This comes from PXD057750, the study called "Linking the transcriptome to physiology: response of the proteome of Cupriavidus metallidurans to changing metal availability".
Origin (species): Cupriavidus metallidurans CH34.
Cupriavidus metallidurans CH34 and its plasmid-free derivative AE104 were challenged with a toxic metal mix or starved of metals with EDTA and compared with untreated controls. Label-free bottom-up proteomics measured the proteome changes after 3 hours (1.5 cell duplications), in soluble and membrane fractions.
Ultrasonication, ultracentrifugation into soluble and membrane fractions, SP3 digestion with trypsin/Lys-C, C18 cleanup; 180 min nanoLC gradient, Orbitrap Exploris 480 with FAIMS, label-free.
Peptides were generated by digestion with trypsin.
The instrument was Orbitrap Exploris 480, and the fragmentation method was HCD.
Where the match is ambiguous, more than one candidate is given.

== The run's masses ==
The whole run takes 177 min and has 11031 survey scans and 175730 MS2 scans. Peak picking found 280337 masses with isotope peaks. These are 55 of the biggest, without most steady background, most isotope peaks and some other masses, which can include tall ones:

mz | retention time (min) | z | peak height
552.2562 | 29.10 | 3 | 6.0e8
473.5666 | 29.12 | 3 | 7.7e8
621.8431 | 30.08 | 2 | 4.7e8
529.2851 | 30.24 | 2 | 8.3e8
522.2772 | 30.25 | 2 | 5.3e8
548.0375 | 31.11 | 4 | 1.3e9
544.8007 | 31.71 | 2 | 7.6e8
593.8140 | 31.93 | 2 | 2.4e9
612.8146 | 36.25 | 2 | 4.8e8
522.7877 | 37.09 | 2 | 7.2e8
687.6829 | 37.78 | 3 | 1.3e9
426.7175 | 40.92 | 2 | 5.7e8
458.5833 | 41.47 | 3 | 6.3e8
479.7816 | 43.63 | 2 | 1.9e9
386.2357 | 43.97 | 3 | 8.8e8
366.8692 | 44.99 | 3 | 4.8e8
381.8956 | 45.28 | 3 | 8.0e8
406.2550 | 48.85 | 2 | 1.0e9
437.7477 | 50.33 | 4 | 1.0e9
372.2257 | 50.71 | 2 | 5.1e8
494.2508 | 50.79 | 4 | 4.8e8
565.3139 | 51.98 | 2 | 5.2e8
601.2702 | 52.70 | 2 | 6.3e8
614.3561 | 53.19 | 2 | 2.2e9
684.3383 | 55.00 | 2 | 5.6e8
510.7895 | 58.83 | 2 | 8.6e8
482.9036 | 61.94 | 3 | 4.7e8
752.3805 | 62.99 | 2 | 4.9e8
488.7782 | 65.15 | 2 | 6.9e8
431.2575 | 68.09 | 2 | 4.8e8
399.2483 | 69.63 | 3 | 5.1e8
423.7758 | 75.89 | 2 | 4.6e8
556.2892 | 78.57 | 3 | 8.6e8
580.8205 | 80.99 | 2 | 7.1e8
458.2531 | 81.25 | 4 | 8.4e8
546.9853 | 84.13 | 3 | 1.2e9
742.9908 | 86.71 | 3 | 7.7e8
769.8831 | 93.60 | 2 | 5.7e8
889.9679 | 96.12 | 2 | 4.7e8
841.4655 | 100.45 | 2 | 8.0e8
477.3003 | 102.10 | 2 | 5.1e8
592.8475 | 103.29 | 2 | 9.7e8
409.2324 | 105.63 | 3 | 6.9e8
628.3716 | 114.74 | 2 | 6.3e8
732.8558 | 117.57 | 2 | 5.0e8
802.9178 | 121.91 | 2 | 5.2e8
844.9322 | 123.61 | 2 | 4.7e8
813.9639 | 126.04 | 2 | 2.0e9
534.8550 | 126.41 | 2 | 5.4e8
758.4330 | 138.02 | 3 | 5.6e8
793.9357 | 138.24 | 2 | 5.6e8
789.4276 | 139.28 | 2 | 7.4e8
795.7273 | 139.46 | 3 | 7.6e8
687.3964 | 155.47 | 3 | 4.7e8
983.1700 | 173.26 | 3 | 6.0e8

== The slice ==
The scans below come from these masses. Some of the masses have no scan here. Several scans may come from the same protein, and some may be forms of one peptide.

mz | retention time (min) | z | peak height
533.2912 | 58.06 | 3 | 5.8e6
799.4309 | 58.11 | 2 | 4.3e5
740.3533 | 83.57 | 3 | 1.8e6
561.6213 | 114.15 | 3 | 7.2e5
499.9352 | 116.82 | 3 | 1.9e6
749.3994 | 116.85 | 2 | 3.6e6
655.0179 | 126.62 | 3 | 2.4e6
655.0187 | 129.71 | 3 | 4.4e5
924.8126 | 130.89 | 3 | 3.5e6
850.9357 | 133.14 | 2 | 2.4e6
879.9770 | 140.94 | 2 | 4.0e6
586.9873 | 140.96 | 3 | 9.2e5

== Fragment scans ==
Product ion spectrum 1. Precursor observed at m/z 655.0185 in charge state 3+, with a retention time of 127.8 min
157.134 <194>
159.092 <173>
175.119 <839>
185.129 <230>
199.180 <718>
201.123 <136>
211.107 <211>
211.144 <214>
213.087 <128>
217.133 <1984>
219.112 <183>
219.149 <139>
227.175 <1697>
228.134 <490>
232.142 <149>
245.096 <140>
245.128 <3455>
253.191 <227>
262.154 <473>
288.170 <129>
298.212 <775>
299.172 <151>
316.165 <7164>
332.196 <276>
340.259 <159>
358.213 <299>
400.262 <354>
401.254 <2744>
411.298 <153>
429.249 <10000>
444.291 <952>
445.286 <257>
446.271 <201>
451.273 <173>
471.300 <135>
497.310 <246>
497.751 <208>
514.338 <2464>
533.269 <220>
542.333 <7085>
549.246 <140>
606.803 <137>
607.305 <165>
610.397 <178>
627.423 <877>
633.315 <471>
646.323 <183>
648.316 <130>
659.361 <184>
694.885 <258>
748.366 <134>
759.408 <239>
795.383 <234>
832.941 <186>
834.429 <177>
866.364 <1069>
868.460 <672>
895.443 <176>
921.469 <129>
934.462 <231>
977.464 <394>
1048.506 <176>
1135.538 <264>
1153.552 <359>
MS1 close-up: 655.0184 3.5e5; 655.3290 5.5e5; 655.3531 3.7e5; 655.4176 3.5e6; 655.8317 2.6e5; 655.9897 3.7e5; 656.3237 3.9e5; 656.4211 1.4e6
Peak identities: 175.119 is y1+ +R | 451.273 is y8++ | 659.361 is y12++ | 694.885 is y13++ +A | 759.408 is y14++ +E | 832.941 is y15++ +F | 868.460 is y16++ +A | 228.134 is b2+ +VQ | 299.172 is b3+ +A | 646.323 is b6+ +FEA | 211.107 is b2-NH3+
Leading candidate: VQAFEATLSDLFGGRPVR
Confidence in the match: highly likely, 90%

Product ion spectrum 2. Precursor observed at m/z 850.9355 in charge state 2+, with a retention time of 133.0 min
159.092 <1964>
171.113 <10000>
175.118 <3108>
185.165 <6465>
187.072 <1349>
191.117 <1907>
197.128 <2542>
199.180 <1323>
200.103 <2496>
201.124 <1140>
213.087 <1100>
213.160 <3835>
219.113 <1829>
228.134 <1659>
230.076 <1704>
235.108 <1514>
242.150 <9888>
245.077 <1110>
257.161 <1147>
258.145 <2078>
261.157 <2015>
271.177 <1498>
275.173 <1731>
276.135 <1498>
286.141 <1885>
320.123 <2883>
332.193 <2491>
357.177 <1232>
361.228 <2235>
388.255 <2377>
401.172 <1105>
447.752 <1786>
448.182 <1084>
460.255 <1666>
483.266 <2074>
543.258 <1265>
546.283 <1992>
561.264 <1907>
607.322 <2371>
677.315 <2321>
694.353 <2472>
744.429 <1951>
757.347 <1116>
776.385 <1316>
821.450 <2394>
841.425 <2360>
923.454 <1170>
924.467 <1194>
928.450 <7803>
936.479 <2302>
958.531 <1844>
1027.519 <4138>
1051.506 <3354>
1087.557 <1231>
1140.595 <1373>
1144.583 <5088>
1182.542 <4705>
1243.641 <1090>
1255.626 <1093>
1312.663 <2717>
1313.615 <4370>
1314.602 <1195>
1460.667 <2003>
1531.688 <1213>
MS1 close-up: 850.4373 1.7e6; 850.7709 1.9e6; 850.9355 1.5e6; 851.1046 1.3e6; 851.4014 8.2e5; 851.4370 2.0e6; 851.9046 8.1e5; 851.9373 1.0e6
Peak identities: 261.157 is y2+ +NK | 332.193 is y3+ +A | 460.255 is y4+ +Q | 607.322 is y5+ +F | 694.353 is y6+ +S | 841.425 is y7+ +F | 928.450 is y8+ +S | 1027.519 is y9+ +V | 1140.595 is y10+ +L | 1255.626 is y11+ +D | 1312.663 is y12+ +G | 171.113 is b2+ +IG | 242.150 is b3+ +A | 561.264 is b6+ +FGD | 677.315 is y6-NH3+ | 543.258 is b6-H2O+ | 276.135 is internal-GAF | 286.141 is internal-GDL | 320.123 is internal-FGD
Leading candidate: IGAFGDLVSFSFQANK
Confidence in the match: almost certain, 99%

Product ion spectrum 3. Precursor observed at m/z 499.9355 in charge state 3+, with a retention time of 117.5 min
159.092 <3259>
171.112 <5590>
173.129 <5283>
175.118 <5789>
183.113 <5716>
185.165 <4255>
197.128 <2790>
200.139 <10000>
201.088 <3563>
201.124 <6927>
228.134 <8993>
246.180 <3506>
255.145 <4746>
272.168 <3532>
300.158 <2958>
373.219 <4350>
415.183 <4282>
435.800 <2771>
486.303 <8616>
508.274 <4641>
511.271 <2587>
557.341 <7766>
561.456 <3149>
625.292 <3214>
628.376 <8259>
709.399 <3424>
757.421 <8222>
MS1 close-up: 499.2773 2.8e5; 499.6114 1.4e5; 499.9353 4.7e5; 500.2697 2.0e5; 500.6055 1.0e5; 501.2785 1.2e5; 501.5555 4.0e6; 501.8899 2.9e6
Peak identities: 175.118 is y1+ +R | 272.168 is y2+ +P | 373.219 is y3+ +T | 486.303 is y4+ +I | 557.341 is y5+ +A | 628.376 is y6+ +A | 757.421 is y7+ +E | 228.134 is b2+ +NI | 255.145 is y2-NH3+ | 200.139 is a2+ | 171.112 is internal-AV | 201.088 is internal-EA | 300.158 is internal-LDA | 415.183 is internal-DLDA
Leading candidate: NIDLDAVEAAITPR
Confidence in the match: almost certain, 99%

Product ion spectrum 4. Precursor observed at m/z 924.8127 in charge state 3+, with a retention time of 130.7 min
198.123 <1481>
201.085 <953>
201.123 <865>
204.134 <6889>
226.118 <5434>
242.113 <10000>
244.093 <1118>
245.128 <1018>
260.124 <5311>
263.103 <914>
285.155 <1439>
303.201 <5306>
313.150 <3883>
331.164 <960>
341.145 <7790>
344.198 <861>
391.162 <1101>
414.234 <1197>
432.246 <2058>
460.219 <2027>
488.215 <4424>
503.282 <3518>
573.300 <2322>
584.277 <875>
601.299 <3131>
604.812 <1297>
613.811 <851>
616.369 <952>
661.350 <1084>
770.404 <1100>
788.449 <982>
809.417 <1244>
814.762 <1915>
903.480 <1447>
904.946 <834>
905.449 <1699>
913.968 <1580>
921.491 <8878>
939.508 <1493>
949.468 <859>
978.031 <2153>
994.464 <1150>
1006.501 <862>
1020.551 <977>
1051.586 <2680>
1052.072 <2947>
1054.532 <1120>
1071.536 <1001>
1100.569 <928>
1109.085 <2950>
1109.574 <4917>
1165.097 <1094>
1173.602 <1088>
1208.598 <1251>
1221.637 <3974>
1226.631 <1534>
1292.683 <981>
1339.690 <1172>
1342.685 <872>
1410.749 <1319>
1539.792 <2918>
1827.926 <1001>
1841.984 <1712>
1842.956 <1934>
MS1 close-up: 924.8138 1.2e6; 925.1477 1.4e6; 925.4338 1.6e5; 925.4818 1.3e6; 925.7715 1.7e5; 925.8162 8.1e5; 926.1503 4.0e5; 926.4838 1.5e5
Peak identities: 204.134 is y2+ +GK | 303.201 is y3+ +V | 432.246 is y4+ +E | 503.282 is y5+ +A | 616.369 is y6+ +I | 788.449 is y8+ +AT | 903.480 is y9+ +D | 1342.685 is y13+ | 1841.984 is y17+ | 921.491 is y17++ | 978.031 is y18++ +L | 1109.085 is y20++ +DF | 1221.637 is y22++ +PQ | 260.124 is b3+ +TAS | 331.164 is b4+ +A | 414.234 is y4-H2O+ | 1100.569 is y20-NH3++ | 242.113 is b3-H2O+ | 313.150 is b4-H2O+ | 198.123 is internal-PQ-CO | 201.085 is internal-AE | 226.118 is internal-PQ | 244.093 is internal-QD | 245.128 is internal-PF | 263.103 is internal-DF | 341.145 is internal-PQD | 344.198 is internal-PFV | 391.162 is internal-QDF | 488.215 is internal-PQDF | 601.299 is internal-PQDFL
Leading candidate: TASAPQDFLPFVRPNIDDATIAEVGK
Confidence in the match: almost certain, 99%

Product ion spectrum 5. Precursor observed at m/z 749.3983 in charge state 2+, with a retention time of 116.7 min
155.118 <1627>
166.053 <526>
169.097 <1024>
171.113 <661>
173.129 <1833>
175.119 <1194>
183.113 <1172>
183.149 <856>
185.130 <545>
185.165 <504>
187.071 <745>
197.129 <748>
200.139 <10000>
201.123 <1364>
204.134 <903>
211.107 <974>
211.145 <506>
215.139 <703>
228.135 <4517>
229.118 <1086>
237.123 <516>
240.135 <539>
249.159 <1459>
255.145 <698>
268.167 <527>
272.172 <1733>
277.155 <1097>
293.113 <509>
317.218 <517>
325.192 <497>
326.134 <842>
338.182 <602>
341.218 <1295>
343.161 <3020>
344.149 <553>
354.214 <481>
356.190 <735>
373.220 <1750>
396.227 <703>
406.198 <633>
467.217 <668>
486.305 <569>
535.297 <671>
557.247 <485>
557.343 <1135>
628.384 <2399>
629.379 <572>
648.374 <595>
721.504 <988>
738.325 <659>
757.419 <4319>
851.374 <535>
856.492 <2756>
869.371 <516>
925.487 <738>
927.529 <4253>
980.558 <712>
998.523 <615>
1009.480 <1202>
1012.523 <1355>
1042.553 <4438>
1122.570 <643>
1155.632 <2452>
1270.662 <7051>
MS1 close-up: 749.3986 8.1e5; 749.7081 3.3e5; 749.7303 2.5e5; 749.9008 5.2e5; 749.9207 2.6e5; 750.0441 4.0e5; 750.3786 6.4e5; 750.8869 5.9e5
The same neutral mass as scan 3, at another charge. Recurring here: scan 3's b2+, y1+, y2+, y3+, y4+, y5+, y6+ and y7+.
Peak identities: 175.119 is y1+ +R | 272.172 is y2+ +P | 373.220 is y3+ +T | 486.305 is y4+ +I | 557.343 is y5+ +A | 628.384 is y6+ +A | 757.419 is y7+ +E | 856.492 is y8+ +V | 927.529 is y9+ +A | 1042.553 is y10+ +D | 1155.632 is y11+ +L | 1270.662 is y12+ +D | 228.135 is b2+ +NI | 343.161 is b3+ +D | 255.145 is y2-NH3+ | 356.190 is y3-NH3+ | 211.107 is b2-NH3+ | 326.134 is b3-NH3+ | 200.139 is a2+ | 171.113 is internal-AV | 185.130 is internal-AI | 187.071 is internal-DA | 197.129 is internal-IT-H2O | 201.123 is internal-ID-CO | 215.139 is internal-IT | 229.118 is internal-ID | 344.149 is internal-DLD
Leading candidate: NIDLDAVEAAITPR
Confidence in the match: almost certain, 99%

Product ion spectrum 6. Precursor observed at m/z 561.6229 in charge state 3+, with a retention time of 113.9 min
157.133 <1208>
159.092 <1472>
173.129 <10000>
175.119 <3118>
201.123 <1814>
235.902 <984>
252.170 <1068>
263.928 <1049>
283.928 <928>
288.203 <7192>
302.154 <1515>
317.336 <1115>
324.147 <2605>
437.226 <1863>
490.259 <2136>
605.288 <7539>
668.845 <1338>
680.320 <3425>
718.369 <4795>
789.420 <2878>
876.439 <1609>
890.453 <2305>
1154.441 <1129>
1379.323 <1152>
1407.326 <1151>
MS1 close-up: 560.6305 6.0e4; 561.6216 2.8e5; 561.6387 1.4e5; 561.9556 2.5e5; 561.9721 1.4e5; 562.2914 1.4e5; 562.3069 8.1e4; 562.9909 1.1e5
Peak identities: 175.119 is y1+ +R | 288.203 is y2+ +L | 490.259 is y4+ +SD | 605.288 is y5+ +D | 718.369 is y6+ +L | 789.420 is y7+ +A | 890.453 is y8+ +T | 324.147 is b2+ +WH | 437.226 is b3+ +L | 680.320 is b6+ +ADG | 876.439 is b8-H2O+ | 159.092 is imm(W)
Leading candidate: WHLADGLTALDSDLR
Confidence in the match: almost certain, 99%

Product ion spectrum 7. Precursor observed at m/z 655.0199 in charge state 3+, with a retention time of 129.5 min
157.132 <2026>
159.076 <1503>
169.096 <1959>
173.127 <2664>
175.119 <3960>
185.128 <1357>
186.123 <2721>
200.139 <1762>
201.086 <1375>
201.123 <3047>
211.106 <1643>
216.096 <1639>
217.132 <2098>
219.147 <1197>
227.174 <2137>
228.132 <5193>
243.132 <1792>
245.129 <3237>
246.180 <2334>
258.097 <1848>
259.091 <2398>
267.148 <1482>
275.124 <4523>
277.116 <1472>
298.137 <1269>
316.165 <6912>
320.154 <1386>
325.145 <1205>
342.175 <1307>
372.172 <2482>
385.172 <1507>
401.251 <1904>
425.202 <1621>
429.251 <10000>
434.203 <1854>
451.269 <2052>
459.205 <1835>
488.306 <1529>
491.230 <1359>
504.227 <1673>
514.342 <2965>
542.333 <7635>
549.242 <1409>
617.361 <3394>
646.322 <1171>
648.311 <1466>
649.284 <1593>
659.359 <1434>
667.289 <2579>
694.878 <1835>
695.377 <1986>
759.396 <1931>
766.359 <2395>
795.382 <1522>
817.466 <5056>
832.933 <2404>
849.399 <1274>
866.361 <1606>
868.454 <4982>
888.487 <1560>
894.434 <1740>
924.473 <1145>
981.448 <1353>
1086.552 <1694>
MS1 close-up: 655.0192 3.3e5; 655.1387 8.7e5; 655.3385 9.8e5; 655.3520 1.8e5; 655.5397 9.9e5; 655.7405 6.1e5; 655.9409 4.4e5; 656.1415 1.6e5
Same precursor as scan 1, but 2 min later. The peaks in common include scan 1's b6+, y1+, y8++, y12++, y13++, y14++, y15++ and y16++.
Peak identities: 175.119 is y1+ +R | 186.123 is y3++ +PV | 451.269 is y8++ | 659.359 is y12++ | 694.878 is y13++ +A | 759.396 is y14++ +E | 832.933 is y15++ +F | 868.454 is y16++ +A | 228.132 is b2+ +VQ | 646.322 is b6+ | 1086.552 is y10-NH3+ | 211.106 is b2-NH3+ | 200.139 is a2+ | 695.377 is y13++ isotope
Leading candidate: VQAFEATLSDLFGGRPVR
Confidence in the match: highly likely, 90%

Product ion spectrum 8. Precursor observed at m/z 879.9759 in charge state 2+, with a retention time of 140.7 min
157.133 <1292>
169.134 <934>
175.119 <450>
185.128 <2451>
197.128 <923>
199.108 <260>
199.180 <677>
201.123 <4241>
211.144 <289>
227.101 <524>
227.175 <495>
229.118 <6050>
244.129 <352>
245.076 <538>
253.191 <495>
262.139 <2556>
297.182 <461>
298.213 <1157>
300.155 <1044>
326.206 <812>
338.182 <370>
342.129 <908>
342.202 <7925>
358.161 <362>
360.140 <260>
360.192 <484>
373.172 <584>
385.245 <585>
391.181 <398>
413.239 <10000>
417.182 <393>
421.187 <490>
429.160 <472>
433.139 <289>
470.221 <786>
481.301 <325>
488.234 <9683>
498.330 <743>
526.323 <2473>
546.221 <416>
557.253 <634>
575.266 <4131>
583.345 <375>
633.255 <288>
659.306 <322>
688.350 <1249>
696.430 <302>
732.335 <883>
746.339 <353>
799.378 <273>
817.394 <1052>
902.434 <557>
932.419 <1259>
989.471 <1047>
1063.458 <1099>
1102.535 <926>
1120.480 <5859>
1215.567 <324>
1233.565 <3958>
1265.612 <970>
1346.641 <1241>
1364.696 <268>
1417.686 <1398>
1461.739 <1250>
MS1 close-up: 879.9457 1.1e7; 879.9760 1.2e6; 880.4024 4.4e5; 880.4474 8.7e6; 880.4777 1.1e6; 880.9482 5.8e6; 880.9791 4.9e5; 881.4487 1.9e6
Peak identities: 175.119 is y1+ +R | 421.187 is y3+ +MD | 732.335 is y6+ +PVD | 902.434 is y8+ +GL | 989.471 is y9+ +S | 1265.612 is y11+ +YL | 1364.696 is y12+ +V | 1461.739 is y13+ +P | 185.128 is b2+ +AI | 298.213 is b3+ +I | 157.133 is a2+
Leading candidate: AIIPVYLSGLPVDMDR
Confidence in the match: highly likely, 90%
Probably co-isolated: DIIAILGMDELSPEDK, 2+, precursor 879.95. Ions: 229.118 is b2+ | 262.139 is y2+ | 342.202 is b3+ | 391.181 is y3+ | 413.239 is b4+ | 488.234 is y4+ | 526.323 is b5+ | 575.266 is y5+ | 688.350 is y6+ | 696.430 is b7+ | 817.394 is y7+ | 932.419 is y8+ | 1063.458 is y9+ | 1120.480 is y10+ | 1233.565 is y11+ | 1346.641 is y12+ | 1417.686 is y13+

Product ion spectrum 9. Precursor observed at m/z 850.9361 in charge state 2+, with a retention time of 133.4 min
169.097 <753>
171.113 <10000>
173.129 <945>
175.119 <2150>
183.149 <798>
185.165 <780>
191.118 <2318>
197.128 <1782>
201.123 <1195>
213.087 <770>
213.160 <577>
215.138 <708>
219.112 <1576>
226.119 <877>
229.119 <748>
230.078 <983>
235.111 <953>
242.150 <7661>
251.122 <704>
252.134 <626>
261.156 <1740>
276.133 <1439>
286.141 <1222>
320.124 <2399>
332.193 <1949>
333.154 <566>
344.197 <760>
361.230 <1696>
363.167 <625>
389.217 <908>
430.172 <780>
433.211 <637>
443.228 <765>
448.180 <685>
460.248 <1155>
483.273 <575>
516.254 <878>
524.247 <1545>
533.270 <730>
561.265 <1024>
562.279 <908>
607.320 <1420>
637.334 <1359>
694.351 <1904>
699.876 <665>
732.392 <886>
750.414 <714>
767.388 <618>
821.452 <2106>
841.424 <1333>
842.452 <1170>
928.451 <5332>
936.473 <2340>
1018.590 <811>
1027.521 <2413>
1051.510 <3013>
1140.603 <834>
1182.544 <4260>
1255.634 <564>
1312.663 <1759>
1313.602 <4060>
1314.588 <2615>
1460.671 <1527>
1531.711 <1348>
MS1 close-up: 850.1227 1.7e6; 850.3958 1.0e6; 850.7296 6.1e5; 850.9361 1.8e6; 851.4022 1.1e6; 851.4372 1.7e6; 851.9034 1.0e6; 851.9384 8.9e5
The same precursor as scan 2 and at about the same time. The peaks in common include scan 2's y5+, y6+, y7+, y8+, y9+, y10+, y11+ and y12+.
Peak identities: 261.156 is y2+ +NK | 332.193 is y3+ +A | 460.248 is y4+ +Q | 607.320 is y5+ +F | 694.351 is y6+ +S | 841.424 is y7+ +F | 928.451 is y8+ +S | 1027.521 is y9+ +V | 1140.603 is y10+ +L | 1255.634 is y11+ +D | 1312.663 is y12+ +G | 171.113 is b2+ +IG | 242.150 is b3+ +A | 389.217 is b4+ +F | 561.265 is b6+ +GD | 443.228 is y4-NH3+ | 533.270 is a6+ | 185.165 is internal-LV-CO | 191.118 is internal-AF-CO | 201.123 is internal-DL-CO | 213.160 is internal-LV | 219.112 is internal-AF | 229.119 is internal-DL | 276.133 is internal-FQ | 286.141 is internal-GDL | 320.124 is internal-FGD | 333.154 is internal-GAFG | 363.167 is internal-SFQ | 433.211 is internal-FGDL
Leading candidate: IGAFGDLVSFSFQANK
Confidence in the match: almost certain, 99%

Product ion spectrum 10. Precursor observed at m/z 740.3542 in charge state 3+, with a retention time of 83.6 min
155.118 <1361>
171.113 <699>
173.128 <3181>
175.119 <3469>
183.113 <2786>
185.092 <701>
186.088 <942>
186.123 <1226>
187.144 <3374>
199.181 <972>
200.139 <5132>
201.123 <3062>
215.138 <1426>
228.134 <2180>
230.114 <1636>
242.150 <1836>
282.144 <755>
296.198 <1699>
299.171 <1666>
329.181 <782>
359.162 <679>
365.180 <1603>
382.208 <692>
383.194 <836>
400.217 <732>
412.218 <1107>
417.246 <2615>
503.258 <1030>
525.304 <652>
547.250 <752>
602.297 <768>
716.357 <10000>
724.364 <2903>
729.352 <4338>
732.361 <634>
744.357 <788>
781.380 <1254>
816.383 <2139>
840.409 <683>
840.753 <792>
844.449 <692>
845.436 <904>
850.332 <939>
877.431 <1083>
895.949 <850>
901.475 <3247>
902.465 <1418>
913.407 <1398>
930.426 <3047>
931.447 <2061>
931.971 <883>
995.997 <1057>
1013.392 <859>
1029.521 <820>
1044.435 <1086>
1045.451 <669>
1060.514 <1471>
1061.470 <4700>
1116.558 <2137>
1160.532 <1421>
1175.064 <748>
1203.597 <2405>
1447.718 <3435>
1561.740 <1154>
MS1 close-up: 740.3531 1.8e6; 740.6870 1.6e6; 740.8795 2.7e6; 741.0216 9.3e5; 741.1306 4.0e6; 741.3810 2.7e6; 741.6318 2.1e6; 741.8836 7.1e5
Peak identities: 175.119 is y1+ +R | 503.258 is y4+ +EAQ | 729.352 is y6+ +PE | 365.180 is y6++ | 816.383 is y7+ +S | 930.426 is y8+ +N | 1061.470 is y9+ +M | 1160.532 is y10+ +V | 228.134 is b2+ +NI | 329.181 is b3+ +T | 913.407 is y8-NH3+ | 1044.435 is y9-NH3+ | 412.218 is b4-H2O+ | 525.304 is b5-H2O+ | 200.139 is a2+
Leading candidate: NITTIEGGC(cam)LVMNSPEEAQR
Confidence in the match: highly likely, 90%
Probably co-isolated: VTLQGLTQEEATKNPFSSQGKPSDIER, 4+, precursor 740.88. Ions: 201.123 is b2+ | 417.246 is y3+ | 716.357 is y6+ | 844.449 is y7+ | 901.475 is y8+ | 1116.558 is y10+ | 1203.597 is y11+ | 1447.718 is y13+

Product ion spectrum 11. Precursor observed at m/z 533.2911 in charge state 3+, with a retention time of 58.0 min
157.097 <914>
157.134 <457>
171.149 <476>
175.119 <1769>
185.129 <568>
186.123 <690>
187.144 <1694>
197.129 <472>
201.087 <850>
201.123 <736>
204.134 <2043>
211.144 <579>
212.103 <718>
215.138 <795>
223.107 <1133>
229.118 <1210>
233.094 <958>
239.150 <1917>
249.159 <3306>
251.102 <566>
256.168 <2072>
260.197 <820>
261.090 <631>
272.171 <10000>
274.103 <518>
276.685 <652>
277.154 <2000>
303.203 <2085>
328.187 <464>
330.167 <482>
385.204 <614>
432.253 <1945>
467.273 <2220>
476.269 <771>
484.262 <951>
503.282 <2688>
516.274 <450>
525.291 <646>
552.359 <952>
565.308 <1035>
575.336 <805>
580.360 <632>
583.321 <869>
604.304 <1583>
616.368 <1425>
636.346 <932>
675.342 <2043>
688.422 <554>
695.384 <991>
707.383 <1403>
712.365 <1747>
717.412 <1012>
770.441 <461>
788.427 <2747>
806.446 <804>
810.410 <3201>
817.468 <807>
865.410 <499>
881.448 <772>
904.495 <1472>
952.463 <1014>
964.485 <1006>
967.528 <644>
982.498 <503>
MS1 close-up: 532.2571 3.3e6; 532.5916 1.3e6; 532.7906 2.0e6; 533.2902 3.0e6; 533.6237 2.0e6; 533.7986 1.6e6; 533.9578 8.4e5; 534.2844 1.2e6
Against scan 4, the neutral mass is about 1174.56 Da lighter. Recurring here: that scan's y2+, y3+, y5+ and y6+.
Peak identities: 204.134 is y2+ +GK | 303.203 is y3+ +V | 503.282 is y5+ +AE | 616.368 is y6+ +I | 717.412 is y7+ +T | 467.273 is b4+ | 580.360 is b5+ +I | 695.384 is b6+ +D | 810.410 is b7+ +D | 881.448 is b8+ +A | 982.498 is b9+ +T | 186.123 is y2-H2O+ | 770.441 is y8-H2O+ | 239.150 is b2-NH3+ | 964.485 is b9-H2O+ | 552.359 is a5+
Leading candidate: VRPNIDDATIAEVGK
Confidence in the match: almost certain, 99%

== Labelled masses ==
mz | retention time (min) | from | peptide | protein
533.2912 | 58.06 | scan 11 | VRPNIDDATIAEVGK | arnB
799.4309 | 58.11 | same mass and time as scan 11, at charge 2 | VRPNIDDATIAEVGK | arnB
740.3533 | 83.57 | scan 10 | NITTIEGGC(cam)LVMNSPEEAQR | arnB
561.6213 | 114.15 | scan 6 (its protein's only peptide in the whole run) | WHLADGLTALDSDLR | Isochorismatase hydrolase (Q1LBF8) (rests on one peptide)
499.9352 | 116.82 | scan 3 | NIDLDAVEAAITPR | arnB
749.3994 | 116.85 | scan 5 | NIDLDAVEAAITPR | arnB
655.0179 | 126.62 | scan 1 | VQAFEATLSDLFGGRPVR | arnB
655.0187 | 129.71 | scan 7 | VQAFEATLSDLFGGRPVR | arnB
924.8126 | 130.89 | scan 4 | TASAPQDFLPFVRPNIDDATIAEVGK | arnB
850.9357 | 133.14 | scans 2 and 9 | IGAFGDLVSFSFQANK | arnB
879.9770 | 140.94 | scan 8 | AIIPVYLSGLPVDMDR | arnB
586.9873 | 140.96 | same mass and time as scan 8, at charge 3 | AIIPVYLSGLPVDMDR | arnB

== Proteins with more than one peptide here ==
- Scans 1, 2, 3, 4, 5, 7, 8, 9, 10 and 11: 7 peptides of PLP-dependent aminotransferase, UDP-4-amino-4-deoxy-L-arabinose--oxoglutarate aminotransferase (arnB, Q1LEH5). These scans cover residues 2-27, 40-57, 113-126, 129-144 and 173-208 of its 391 residues.